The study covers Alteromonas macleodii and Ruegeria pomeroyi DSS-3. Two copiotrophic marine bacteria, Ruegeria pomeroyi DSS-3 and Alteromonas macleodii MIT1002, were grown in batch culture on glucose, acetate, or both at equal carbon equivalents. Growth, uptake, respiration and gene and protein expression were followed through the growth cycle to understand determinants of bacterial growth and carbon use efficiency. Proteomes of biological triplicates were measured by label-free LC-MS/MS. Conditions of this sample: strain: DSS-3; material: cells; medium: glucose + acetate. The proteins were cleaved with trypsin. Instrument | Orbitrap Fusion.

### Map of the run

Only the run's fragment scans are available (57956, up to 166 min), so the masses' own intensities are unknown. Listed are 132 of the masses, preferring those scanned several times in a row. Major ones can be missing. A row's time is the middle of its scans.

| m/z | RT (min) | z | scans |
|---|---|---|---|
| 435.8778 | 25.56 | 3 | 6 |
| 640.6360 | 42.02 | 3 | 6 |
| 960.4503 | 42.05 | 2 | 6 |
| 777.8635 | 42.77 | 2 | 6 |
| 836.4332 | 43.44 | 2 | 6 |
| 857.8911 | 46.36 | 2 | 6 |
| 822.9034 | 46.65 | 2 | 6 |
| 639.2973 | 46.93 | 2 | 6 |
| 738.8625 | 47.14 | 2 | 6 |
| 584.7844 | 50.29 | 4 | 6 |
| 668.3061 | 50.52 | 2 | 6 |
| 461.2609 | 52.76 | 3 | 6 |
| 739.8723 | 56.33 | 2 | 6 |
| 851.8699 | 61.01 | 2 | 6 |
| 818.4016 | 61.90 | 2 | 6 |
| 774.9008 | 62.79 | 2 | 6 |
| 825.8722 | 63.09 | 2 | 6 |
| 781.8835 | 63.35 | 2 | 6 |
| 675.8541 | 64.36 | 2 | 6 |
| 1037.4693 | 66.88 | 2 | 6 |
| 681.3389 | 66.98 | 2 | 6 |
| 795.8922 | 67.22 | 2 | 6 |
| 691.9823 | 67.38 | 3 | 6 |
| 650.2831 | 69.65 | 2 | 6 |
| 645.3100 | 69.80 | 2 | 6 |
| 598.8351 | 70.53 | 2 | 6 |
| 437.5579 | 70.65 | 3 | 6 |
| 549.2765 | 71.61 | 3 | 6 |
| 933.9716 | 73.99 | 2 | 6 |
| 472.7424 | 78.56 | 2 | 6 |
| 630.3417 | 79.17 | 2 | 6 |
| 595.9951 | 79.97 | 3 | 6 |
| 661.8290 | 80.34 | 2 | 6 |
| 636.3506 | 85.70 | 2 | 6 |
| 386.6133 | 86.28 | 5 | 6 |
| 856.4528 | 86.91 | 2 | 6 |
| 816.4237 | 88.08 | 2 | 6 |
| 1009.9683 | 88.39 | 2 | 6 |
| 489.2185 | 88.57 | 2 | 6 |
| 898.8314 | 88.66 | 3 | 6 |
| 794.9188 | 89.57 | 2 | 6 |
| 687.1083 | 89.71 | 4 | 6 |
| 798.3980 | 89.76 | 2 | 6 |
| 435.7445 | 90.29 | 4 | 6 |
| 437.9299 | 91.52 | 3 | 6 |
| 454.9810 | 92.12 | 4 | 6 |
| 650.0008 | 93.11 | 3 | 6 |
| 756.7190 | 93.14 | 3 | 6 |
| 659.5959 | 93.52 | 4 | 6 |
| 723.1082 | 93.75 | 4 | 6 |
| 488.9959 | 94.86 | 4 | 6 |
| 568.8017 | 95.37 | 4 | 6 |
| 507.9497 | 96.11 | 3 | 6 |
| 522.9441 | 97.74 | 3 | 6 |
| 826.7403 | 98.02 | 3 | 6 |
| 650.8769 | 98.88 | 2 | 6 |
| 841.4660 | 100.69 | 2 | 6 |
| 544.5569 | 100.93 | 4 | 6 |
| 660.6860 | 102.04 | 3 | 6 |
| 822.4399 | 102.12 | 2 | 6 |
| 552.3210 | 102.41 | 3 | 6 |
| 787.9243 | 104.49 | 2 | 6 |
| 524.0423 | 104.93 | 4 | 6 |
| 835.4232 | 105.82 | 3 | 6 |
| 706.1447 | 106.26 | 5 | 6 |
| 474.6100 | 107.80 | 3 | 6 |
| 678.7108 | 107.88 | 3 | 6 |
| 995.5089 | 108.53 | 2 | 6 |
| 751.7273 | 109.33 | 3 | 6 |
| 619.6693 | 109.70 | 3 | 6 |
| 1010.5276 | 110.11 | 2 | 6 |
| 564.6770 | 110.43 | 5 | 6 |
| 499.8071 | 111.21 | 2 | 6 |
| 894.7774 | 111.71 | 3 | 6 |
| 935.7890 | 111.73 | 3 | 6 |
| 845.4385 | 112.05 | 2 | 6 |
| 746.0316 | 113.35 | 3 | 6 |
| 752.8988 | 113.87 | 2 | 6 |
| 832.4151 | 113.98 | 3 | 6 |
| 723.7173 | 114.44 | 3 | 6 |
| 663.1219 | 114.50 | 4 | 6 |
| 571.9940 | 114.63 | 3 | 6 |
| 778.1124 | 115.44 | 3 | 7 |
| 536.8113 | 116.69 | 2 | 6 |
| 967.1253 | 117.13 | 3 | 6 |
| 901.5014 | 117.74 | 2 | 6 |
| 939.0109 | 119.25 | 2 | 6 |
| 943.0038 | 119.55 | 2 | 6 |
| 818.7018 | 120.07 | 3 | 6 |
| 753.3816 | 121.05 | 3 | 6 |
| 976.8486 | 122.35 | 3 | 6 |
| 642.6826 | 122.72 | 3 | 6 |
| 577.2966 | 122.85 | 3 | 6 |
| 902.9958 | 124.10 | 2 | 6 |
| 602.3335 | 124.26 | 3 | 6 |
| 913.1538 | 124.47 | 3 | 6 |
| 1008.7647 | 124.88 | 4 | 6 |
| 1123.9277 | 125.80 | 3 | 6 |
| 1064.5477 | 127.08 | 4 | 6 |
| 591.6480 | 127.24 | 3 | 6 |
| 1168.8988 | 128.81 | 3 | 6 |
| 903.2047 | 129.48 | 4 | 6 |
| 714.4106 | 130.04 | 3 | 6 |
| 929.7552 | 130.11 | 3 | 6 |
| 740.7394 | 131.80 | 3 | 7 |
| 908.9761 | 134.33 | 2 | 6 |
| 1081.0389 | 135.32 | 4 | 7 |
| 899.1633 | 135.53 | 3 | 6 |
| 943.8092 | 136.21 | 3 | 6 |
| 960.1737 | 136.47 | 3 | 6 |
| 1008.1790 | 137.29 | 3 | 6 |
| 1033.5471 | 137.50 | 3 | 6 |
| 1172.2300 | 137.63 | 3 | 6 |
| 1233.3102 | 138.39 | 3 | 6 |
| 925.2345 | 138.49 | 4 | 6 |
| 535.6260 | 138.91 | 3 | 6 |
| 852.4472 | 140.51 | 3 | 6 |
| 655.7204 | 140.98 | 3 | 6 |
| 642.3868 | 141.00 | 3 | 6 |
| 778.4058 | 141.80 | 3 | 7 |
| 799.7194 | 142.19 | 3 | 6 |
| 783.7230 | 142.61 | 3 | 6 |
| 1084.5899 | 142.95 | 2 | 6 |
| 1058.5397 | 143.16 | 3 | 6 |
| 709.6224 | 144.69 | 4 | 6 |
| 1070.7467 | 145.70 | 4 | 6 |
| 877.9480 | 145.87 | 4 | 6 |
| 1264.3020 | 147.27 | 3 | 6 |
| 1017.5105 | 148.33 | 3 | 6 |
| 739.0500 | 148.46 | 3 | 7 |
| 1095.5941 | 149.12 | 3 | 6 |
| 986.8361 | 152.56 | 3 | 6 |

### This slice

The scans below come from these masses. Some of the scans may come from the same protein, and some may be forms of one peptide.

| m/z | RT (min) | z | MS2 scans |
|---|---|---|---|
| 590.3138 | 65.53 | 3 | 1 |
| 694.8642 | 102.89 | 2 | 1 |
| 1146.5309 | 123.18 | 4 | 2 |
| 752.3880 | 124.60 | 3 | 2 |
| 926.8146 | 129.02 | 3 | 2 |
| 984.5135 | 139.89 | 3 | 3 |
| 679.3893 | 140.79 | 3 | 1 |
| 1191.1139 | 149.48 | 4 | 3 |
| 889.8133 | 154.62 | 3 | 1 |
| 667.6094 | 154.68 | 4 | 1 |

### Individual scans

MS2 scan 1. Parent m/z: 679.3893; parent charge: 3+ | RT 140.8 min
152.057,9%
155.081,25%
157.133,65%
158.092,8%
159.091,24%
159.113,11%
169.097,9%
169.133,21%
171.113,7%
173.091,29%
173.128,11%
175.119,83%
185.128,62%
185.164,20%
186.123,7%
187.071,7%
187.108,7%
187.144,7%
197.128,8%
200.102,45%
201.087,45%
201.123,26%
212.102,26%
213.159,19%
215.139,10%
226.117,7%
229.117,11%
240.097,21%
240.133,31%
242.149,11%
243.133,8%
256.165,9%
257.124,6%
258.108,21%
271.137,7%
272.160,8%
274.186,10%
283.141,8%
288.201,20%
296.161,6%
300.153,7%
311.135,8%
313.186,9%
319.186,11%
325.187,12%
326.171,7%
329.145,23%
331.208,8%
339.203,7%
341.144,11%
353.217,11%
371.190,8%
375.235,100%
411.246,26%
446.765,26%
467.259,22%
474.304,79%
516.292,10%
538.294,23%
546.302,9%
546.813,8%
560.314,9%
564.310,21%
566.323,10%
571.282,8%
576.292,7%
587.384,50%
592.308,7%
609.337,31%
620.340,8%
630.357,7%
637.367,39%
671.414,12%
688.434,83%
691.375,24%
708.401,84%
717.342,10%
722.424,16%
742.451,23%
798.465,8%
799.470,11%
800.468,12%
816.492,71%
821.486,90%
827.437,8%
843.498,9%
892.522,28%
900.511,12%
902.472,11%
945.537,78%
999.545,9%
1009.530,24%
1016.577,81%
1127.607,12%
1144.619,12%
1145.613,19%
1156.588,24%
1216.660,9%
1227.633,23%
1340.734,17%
Top candidate: VPAALNAALAQAEQTLVSIR (confidence 99%)
Source protein: Paraquat-inducible protein, putative (SPO1249, Q5LU11)
What each peak is: y3 375.235, b9 821.486, b8 708.401, y1 175.119, y6 688.434, y9 1016.577, y4 474.304, y8 945.537, y7 816.492, internal AL-CO 157.133, internal AL 185.128, y5 587.384, internal AQ 200.102, internal AE 201.087, b7 637.367, internal PAA 240.133, internal AE-CO 173.091, b10 892.522, internal SI 201.123, b8-NH3 691.375, internal QAE 329.145, internal PAALNA 538.294, internal PAALN 467.259, y10-NH3++ 564.310, internal EQ 258.108, a2 169.133, internal EQ-H2O 240.097, y2 288.201, internal LV-CO 185.164, internal LV 213.159, y10-NH3 1127.607, y6-NH3 671.414, y10 1144.619, internal SI-CO 173.128, internal PAAL 353.217, y7-NH3 799.470, internal VS-CO 159.113, internal TL 215.139, b6 566.323, internal PA 169.097, internal AAL 256.165, internal LAQ 313.186, y9-NH3 999.545, b2 197.128, b7-NH3 620.340, y1-NH3 158.092, internal QAE-H2O 311.135, b4 339.203, internal AQA 271.137, internal VS 187.108, internal TL-CO 187.144, internal NAA 257.124

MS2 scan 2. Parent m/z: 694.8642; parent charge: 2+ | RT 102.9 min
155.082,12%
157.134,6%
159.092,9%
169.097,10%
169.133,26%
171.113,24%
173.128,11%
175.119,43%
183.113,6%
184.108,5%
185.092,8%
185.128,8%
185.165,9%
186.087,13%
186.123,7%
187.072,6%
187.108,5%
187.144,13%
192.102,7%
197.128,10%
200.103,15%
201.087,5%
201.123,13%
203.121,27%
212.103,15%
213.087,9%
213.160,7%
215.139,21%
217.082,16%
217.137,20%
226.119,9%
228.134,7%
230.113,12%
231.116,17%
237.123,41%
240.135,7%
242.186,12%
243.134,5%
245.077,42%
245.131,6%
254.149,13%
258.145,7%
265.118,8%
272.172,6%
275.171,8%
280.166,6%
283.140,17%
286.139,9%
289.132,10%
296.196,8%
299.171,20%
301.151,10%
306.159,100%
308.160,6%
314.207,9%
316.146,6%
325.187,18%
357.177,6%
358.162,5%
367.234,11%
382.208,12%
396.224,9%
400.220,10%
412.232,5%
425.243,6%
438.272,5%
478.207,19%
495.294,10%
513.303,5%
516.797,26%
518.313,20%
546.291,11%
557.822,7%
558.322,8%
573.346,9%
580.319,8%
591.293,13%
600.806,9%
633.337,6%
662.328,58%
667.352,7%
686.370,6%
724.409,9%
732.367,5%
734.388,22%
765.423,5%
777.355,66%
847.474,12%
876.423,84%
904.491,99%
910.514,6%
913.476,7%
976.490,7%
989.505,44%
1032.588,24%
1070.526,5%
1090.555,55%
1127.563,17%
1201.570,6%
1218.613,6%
Top candidate: VAQTLVDALGDMR (confidence 99%)
Source protein: Paraquat-inducible protein, putative (SPO1249, Q5LU11)
What each peak is: y2 306.159, y8 876.423, y7 777.355, y6 662.328, y10 1090.555, y9 989.505, y1 175.119, b2 171.113, b3 299.171, y4 478.207, internal AQT-H2O 283.140, y5 591.293, b4-H2O 382.208, y2-NH3 289.132, internal AQT 301.151, b4 400.220, b5-H2O 495.294, internal TLV 314.207, y11-H2O++ 600.806, internal VDA 286.139, internal TLV-H2O 296.196, y11 1218.613, internal DALG 357.177, b5 513.303
Likely co-fragmented peptide: DELKGLTDVLMR, 2+, precursor 695.37. Ions: b2 245.077, b3 358.162, y4 518.313, y5 633.337, y6 734.388, y7 847.474, y8 904.491, y9 1032.588

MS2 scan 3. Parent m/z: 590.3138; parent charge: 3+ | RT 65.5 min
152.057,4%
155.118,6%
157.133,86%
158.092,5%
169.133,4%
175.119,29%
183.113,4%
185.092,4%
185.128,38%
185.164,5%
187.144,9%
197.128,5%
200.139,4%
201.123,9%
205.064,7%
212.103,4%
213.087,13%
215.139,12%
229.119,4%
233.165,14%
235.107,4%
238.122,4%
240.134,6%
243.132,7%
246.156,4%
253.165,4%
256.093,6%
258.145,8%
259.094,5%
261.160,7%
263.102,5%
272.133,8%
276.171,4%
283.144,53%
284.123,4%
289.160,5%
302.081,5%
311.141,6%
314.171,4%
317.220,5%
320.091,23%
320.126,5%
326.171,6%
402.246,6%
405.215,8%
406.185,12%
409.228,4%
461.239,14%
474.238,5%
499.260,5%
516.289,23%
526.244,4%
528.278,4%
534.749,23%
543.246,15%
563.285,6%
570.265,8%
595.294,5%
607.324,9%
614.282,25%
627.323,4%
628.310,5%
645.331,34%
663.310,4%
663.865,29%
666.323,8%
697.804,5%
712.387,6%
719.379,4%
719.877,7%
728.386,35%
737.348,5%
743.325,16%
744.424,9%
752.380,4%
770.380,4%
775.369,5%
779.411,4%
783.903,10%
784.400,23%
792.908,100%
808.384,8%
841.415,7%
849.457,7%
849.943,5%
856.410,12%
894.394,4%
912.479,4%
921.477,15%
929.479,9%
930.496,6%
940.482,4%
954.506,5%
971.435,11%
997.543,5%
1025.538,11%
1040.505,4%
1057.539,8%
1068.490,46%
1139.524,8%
Top candidate: ALEELRQGGAVENLNR (confidence 99%)
Source protein: Paraquat-inducible protein, putative (SPO1249, Q5LU11)
What each peak is: y14++ 792.908, a2 157.133, b2 185.128, y13++ 728.386, y5 645.331, y1 175.119, y12++ 663.865, y4 516.289, y14-NH3++ 784.400, internal LE-CO 215.139, b10 1025.538, y14-H2O++ 783.903, y11++ 607.324, internal VE-CO 201.123, y9 929.479, y2-NH3 272.133, y10 1057.539, y13-NH3++ 719.877, internal LE 243.132, y15++ 849.457, y3 402.246, a10 997.543, y2 289.160, internal EE 259.094, b9 954.506, y4-NH3 499.260, y1-NH3 158.092, y5-NH3 628.310, internal VE 229.119, y10-NH3 1040.505, b3 314.171, y13-H2O++ 719.379, internal EELR 528.278, b12++ 627.323
Likely co-fragmented peptide: YFDGM(ox)APDLEAHC(cam)AR, 3+, precursor 590.25. Ions: y2 246.156, b2 311.141, y3 406.185, y4 543.246, y5 614.282, y6 743.325, y7 856.410, y8 971.435, y9 1068.490, y10 1139.524

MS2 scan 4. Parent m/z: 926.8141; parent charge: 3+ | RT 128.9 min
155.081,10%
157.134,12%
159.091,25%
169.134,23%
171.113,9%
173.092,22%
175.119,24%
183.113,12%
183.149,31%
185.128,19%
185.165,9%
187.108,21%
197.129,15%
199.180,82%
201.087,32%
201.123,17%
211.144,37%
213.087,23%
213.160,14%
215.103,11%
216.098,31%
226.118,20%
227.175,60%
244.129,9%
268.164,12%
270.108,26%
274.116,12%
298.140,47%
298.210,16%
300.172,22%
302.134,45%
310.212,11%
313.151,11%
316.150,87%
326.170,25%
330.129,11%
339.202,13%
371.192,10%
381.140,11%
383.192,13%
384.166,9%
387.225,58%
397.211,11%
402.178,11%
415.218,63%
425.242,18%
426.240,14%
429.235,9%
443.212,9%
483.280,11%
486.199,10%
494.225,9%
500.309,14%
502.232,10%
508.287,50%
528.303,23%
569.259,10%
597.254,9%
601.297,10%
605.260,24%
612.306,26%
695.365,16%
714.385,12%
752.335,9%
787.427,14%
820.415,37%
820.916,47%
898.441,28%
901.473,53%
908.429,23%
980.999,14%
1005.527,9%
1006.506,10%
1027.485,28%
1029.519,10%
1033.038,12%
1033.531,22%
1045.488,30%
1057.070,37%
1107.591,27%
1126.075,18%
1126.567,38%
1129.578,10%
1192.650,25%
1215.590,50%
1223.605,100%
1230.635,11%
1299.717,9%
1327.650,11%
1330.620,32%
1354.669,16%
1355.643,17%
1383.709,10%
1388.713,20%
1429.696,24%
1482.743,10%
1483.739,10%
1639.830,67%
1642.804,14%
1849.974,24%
Top candidate: LSDVLWSQPLPLVDGIHRFPQEMT (confidence 99%)
Source protein: DUF952 domain-containing protein (SPO2905, Q5LPE3)
What each peak is: b3 316.150, y14 1639.830, b4 415.218, a4 387.225, y10 1215.590, b3-H2O 298.140, y14++ iso1 820.916, internal SDV 302.134, y14++ 820.415, y11 1330.620, y8 1045.488, y8-H2O 1027.485, W immonium 159.091, y5 605.260, y16 1849.974, y12 1429.696, y7 908.429, b5 528.303, y18++ iso1 1033.531, internal PLVD 425.242, y19++ 1126.075, b2 201.123, a5 500.309, y17-NH3++ 980.999, internal QPL 339.202, y18++ 1033.038, b2-H2O 183.113, b6 714.385, internal PLV 310.212, internal WSQ 402.178, internal SQP 313.151, b4-H2O 397.211, internal PQEM 486.199, internal FPQE 502.232, internal WSQ-H2O 384.166, y6 752.335
Likely co-fragmented peptide: LLAEEGPDILC(cam)LQEIKSPVDKMPVEGFADLGYR, 4+, precursor 926.47. Ions: y1 175.119, b2 227.175, b3 298.210, y4 508.287, y8 898.441, y11 1223.605, y13 1482.743

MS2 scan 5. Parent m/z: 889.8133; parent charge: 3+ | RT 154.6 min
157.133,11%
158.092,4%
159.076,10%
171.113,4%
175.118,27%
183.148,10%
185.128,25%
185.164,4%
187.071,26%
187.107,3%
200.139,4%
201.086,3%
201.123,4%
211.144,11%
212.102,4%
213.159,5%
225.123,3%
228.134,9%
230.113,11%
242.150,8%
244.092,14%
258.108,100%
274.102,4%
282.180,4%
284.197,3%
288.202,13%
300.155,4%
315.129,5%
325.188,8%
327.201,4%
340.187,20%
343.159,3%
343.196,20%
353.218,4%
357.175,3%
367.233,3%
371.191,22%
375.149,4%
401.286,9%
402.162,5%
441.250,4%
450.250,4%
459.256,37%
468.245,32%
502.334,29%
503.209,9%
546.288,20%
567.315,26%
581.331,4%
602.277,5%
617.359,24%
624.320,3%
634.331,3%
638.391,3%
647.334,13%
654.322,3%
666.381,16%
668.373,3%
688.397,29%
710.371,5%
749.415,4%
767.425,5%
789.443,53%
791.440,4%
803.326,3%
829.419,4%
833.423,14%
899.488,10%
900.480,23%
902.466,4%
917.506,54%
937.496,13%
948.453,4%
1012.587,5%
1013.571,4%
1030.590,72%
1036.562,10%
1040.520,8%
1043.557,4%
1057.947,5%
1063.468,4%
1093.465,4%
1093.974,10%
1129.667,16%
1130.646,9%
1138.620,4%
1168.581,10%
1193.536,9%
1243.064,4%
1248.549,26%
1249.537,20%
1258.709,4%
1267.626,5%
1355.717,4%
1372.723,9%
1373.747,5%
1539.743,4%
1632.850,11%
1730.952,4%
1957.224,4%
Top candidate: ADALPLEQVVTSADQVLQTADTLLR (confidence 99%)
Source protein: Paraquat-inducible protein, putative (SPO1249, Q5LU11)
What each peak is: b3 258.108, y9 1030.590, y8 917.506, y7 789.443, y8++ 459.256, b5 468.245, y6 688.397, y4 502.334, y1 175.118, internal PLEQV 567.315, b2 187.071, y5 617.359, y8-NH3 900.480, b4 371.191, a4 343.196, internal PLE 340.187, internal PLEQVV 666.381, internal DQ 244.092, b9 937.496, y2 288.202, internal LP 211.144, a3 230.113, b10 1036.562, a2 159.076, internal LP-CO 183.148, y8-H2O 899.488, internal QV 228.134, y3 401.286, internal LQ 242.150, internal VL 213.159, internal ADQ 315.129, internal SADQ 402.162, b7 710.371, internal VT 201.123, y1-NH3 158.092, internal TSAD 375.149, internal QVV 327.201, internal SAD 274.102, y12-NH3 1355.717, internal VL-CO 185.164, internal ALP 282.180, internal QV-CO 200.139, y8-H2O++ 450.250, b6 581.331, internal DAL 300.155, internal DQV 343.159, internal EQV 357.175
Likely co-fragmented peptide: IAVSLAEGTQM(ox)NAIGGADDWTSPGGTK, 3+, precursor 888.42. Ions: b2 185.128, b3 284.197, y6 546.288, y7 647.334, y10 1063.468, y13 1248.549

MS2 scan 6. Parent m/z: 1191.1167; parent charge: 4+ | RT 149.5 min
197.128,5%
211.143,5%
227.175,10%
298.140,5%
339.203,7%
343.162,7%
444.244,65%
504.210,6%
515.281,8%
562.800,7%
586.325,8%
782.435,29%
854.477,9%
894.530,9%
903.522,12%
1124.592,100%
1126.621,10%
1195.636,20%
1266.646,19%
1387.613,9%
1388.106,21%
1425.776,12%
Top candidate: none found

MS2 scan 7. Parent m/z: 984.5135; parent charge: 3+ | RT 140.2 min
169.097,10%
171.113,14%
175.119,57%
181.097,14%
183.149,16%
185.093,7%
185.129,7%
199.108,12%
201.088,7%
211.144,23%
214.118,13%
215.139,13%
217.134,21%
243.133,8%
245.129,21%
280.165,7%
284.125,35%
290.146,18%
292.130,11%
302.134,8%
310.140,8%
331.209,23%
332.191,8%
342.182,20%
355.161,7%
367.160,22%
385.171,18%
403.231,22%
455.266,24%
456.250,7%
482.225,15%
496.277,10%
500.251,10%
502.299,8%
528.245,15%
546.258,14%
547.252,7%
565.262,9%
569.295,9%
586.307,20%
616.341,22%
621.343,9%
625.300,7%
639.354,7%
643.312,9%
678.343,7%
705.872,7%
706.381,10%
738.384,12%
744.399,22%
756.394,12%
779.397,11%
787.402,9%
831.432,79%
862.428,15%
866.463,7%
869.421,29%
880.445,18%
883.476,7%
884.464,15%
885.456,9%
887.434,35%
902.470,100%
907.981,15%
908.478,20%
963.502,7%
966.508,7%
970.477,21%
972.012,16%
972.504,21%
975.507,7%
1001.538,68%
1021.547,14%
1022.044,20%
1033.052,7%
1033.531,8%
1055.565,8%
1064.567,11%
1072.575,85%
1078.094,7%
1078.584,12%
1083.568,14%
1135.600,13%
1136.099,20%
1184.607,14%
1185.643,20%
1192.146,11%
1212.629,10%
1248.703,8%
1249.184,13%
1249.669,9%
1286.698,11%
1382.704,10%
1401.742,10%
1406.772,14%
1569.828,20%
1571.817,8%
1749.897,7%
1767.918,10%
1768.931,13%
Top candidate: EATPFPIMPSLPTPADTLAVASQNVLDR (confidence 99%)
Source protein: Paraquat-inducible protein, putative (SPO1249, Q5LU11)
What each peak is: y8 902.470, y10 1072.575, y7 831.432, y9 1001.538, y1 175.119, b3-H2O 284.125, b8 887.434, b8-H2O 869.421, internal PFPI 455.266, internal PI 211.144, y6 744.399, y3 403.231, y5 616.341, internal PF-CO 217.134, internal PF 245.129, y15 1569.828, internal PFP 342.182, internal PFPIM 586.307, internal TPAD 385.171, y2 290.146, internal PI-CO 183.149, b5-H2O 528.245, y17++ 884.464, internal PTPAD 482.225, internal TP-H2O 181.097, b5 546.258, b11 1184.607, internal AV 171.113, y17 iso1 1768.931, internal TL 215.139, internal NV 214.118, b7 756.394, internal TP 199.108, b7-H2O 738.384, y12 1286.698, y17 1767.918, y13 1401.742, internal PA 169.097, b13 1382.704, internal PSLPT 496.277, internal PADTLA 569.295, b6 643.312, b3 302.134, y4 502.299, internal PIMPSL 639.354, b2 201.088, y20++ 1033.052, b6-H2O 625.300, internal LA 185.129, internal PS 185.093

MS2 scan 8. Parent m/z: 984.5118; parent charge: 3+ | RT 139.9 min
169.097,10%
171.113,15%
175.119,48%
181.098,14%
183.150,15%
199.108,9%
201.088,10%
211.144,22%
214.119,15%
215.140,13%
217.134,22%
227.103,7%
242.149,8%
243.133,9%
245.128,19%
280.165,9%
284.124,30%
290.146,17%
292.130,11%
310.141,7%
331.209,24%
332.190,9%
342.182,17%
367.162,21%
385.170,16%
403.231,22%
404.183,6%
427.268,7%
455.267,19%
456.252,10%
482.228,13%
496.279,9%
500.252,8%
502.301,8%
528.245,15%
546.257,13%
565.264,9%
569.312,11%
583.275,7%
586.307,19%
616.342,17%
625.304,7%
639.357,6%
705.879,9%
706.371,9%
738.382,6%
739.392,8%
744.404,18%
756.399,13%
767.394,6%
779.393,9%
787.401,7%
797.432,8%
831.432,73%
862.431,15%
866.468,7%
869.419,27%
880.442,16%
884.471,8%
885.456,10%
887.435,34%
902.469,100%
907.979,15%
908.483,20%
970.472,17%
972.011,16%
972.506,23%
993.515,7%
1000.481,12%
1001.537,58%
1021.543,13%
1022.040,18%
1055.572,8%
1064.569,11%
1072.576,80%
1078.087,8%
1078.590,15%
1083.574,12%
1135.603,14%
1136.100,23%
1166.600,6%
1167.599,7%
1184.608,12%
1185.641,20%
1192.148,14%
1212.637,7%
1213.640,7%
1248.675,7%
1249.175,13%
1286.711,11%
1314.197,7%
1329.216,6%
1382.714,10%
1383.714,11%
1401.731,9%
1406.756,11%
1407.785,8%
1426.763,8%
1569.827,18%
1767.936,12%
Same precursor as scan 7 and at about the same time. Recurring here: scan 7's y8, y9, y10, y12, y13, y15, y17 and y17++.
Top candidate: EATPFPIMPSLPTPADTLAVASQNVLDR (confidence 99%)
Source protein: Paraquat-inducible protein, putative (SPO1249, Q5LU11)
What each peak is: y8 902.469, y10 1072.576, y7 831.432, y9 1001.537, y1 175.119, b8 887.435, b3-H2O 284.124, b8-H2O 869.419, y3 403.231, internal PF-CO 217.134, internal PI 211.144, internal PF 245.128, internal PFPIM 586.307, internal PFPI 455.267, y15 1569.827, y6 744.404, y2 290.146, internal PFP 342.182, y5 616.342, internal TPAD 385.170, internal AV 171.113, internal PI-CO 183.150, internal NV 214.119, b5-H2O 528.245, internal TP-H2O 181.098, internal TL 215.140, b5 546.257, internal PTPAD 482.228, b7 756.399, y17 1767.936, b11 1184.608, y12 1286.711, y13-H2O 1383.714, b13 1382.714, internal PA 169.097, y8-NH3 885.456, b2 201.088, internal PSLPT 496.279, y13 1401.731, internal TP 199.108, y4 502.301, internal AVA 242.149, y17++ 884.471, b11-H2O iso1 1167.599, b6-H2O 625.304, internal PTPADT 583.275, b7-H2O 738.382, internal PIMPSL 639.357, b11-H2O 1166.600

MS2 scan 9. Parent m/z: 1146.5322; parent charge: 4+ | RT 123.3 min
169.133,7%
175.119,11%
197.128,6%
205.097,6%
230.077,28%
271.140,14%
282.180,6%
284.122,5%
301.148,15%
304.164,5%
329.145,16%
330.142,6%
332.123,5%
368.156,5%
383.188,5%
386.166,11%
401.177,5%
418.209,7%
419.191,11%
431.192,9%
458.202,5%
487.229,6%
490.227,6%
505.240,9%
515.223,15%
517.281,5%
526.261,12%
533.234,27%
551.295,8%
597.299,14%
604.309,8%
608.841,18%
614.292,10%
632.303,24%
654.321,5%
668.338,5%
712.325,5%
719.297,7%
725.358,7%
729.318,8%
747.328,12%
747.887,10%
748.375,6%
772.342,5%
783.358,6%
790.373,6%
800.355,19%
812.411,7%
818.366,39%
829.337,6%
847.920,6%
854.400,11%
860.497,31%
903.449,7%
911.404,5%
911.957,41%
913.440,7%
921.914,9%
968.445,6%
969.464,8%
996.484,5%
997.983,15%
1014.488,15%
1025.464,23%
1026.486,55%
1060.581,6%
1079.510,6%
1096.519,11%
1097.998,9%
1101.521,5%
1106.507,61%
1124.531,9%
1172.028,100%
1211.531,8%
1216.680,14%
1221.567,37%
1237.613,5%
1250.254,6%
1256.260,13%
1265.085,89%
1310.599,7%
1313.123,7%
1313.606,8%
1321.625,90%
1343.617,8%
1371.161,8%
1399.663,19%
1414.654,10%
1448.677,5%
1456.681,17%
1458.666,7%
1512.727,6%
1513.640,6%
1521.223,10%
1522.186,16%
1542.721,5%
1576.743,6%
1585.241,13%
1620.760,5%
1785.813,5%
Top candidate: none found

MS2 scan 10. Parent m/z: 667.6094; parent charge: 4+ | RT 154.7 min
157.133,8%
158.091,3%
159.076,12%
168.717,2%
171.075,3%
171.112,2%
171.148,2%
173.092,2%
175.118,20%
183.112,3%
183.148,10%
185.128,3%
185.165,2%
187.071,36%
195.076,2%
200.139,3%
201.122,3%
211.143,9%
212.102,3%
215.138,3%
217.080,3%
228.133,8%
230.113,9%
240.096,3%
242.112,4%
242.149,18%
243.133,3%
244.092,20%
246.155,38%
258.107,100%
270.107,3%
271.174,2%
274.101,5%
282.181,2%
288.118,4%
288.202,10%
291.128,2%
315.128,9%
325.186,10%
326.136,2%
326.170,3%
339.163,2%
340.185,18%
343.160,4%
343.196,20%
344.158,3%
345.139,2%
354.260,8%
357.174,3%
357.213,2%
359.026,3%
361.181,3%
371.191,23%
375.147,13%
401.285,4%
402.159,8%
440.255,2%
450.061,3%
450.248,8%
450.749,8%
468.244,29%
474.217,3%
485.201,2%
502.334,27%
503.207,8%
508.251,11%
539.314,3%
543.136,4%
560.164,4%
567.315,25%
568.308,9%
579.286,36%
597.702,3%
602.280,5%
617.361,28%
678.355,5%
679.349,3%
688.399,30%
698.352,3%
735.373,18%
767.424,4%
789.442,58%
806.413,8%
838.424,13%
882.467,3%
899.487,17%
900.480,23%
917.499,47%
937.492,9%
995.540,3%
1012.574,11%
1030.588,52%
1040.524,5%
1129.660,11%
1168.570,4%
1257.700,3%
The same neutral mass as scan 5, in a different charge state and at about the same time. The peaks in common include that scan's y2, y3, y4, y5, y6, y7, y8 and y9.
Top candidate: ADALPLEQVVTSADQVLQTADTLLR (confidence 99%)
Source protein: Paraquat-inducible protein, putative (SPO1249, Q5LU11)
What each peak is: b3 258.107, y7 789.442, y9 1030.588, y8 917.499, b2 187.071, y6 688.399, b5 468.244, y5 617.361, y4 502.334, internal PLEQV 567.315, y8-NH3 900.480, b4 371.191, internal DQ 244.092, y1 175.118, a4 343.196, internal LQ 242.149, internal PLE 340.185, y8-H2O 899.487, internal TSAD 375.147, b8 838.424, a2 159.076, y10 1129.660, y9-H2O 1012.574, y2 288.202, internal LP-CO 183.148, b9 937.492, internal ADQ 315.128, internal LP 211.143, a3 230.113, internal QV 228.133, internal AL-CO 157.133, internal SADQ 402.159, y8-H2O++ iso1 450.749, y8-H2O++ 450.248, y12-NH3++ 678.355, internal SAD 274.101, y3 401.285, internal DQV 343.160, internal TAD 288.118, internal VT 201.122, y11 1257.700, b3-H2O 240.096, internal TL 215.138, internal AL 185.128, internal EQV 357.174, y1-NH3 158.091, internal VT-H2O 183.112, internal DT 217.080, internal QV-CO 200.139, internal LE 243.133, internal TAD-H2O 270.107, y2-NH3 271.174, internal EQV-H2O 339.163, internal ALP 282.181, internal TA 173.092

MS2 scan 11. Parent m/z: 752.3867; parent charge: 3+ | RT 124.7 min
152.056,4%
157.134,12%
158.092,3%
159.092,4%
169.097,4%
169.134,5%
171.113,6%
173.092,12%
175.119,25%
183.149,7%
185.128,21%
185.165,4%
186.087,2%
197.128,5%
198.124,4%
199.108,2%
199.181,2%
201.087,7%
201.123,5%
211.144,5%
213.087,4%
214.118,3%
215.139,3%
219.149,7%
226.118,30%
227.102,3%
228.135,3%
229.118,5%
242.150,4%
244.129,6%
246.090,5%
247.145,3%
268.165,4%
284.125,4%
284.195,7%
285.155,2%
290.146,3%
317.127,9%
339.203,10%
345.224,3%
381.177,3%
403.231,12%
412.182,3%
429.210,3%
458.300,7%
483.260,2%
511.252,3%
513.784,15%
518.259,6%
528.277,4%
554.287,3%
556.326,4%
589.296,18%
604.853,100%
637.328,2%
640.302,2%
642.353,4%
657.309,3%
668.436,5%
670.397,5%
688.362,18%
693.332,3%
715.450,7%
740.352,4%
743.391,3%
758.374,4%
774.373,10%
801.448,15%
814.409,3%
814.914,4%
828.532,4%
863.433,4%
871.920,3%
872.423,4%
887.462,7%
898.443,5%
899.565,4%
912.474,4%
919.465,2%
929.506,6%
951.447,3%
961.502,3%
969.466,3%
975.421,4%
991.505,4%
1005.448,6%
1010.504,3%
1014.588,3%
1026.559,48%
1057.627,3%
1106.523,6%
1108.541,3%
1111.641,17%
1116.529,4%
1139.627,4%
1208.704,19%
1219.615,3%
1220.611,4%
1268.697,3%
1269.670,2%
Top candidate: TAAANVETASAELPQLVADIDR (confidence 99%)
Source protein: Paraquat-inducible protein, putative (SPO1249, Q5LU11)
What each peak is: y9 1026.559, b3-H2O 226.118, y1 175.119, y6 688.362, y5 589.296, y7 801.448, y9++ 513.784, y3 403.231, b2 173.092, internal LPQ 339.203, internal LVA 284.195, y8 929.506, y4 518.259, b3 244.129, b6 528.277, b12 1116.529, y8-NH3 912.474, b8 758.374, b8-H2O 740.352, b6-NH3 511.252, y2 290.146, y11 1268.697, y1-NH3 158.092, b5 429.210, b11-H2O 969.466, b5-NH3 412.182, internal AAA 214.118, internal ANV 285.155, b7-NH3 640.302

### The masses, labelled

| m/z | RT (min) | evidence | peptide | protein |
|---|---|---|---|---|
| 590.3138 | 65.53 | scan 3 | ALEELRQGGAVENLNR | Paraquat-inducible protein, putative (Q5LU11) |
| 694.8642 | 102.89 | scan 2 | VAQTLVDALGDMR | Paraquat-inducible protein, putative (Q5LU11) |
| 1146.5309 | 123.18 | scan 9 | unknown | - |
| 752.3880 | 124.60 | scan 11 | TAAANVETASAELPQLVADIDR | Paraquat-inducible protein, putative (Q5LU11) |
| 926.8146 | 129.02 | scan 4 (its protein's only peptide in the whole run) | LSDVLWSQPLPLVDGIHRFPQEMT | DUF952 domain-containing protein (Q5LPE3) (rests on one peptide) |
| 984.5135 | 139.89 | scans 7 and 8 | EATPFPIMPSLPTPADTLAVASQNVLDR | Paraquat-inducible protein, putative (Q5LU11) |
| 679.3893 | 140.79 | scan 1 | VPAALNAALAQAEQTLVSIR | Paraquat-inducible protein, putative (Q5LU11) |
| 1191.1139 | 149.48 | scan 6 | unknown | - |
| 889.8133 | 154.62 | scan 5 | ADALPLEQVVTSADQVLQTADTLLR | Paraquat-inducible protein, putative (Q5LU11) |
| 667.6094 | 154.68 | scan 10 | ADALPLEQVVTSADQVLQTADTLLR | Paraquat-inducible protein, putative (Q5LU11) |

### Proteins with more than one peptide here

- Scans 1, 2, 3, 5, 7, 8, 10 and 11: 6 peptides of Paraquat-inducible protein, putative (SPO1249, Q5LU11). These scans cover residues 411-438, 555-579, 586-605, 623-657 and 707-722 of its 804 residues.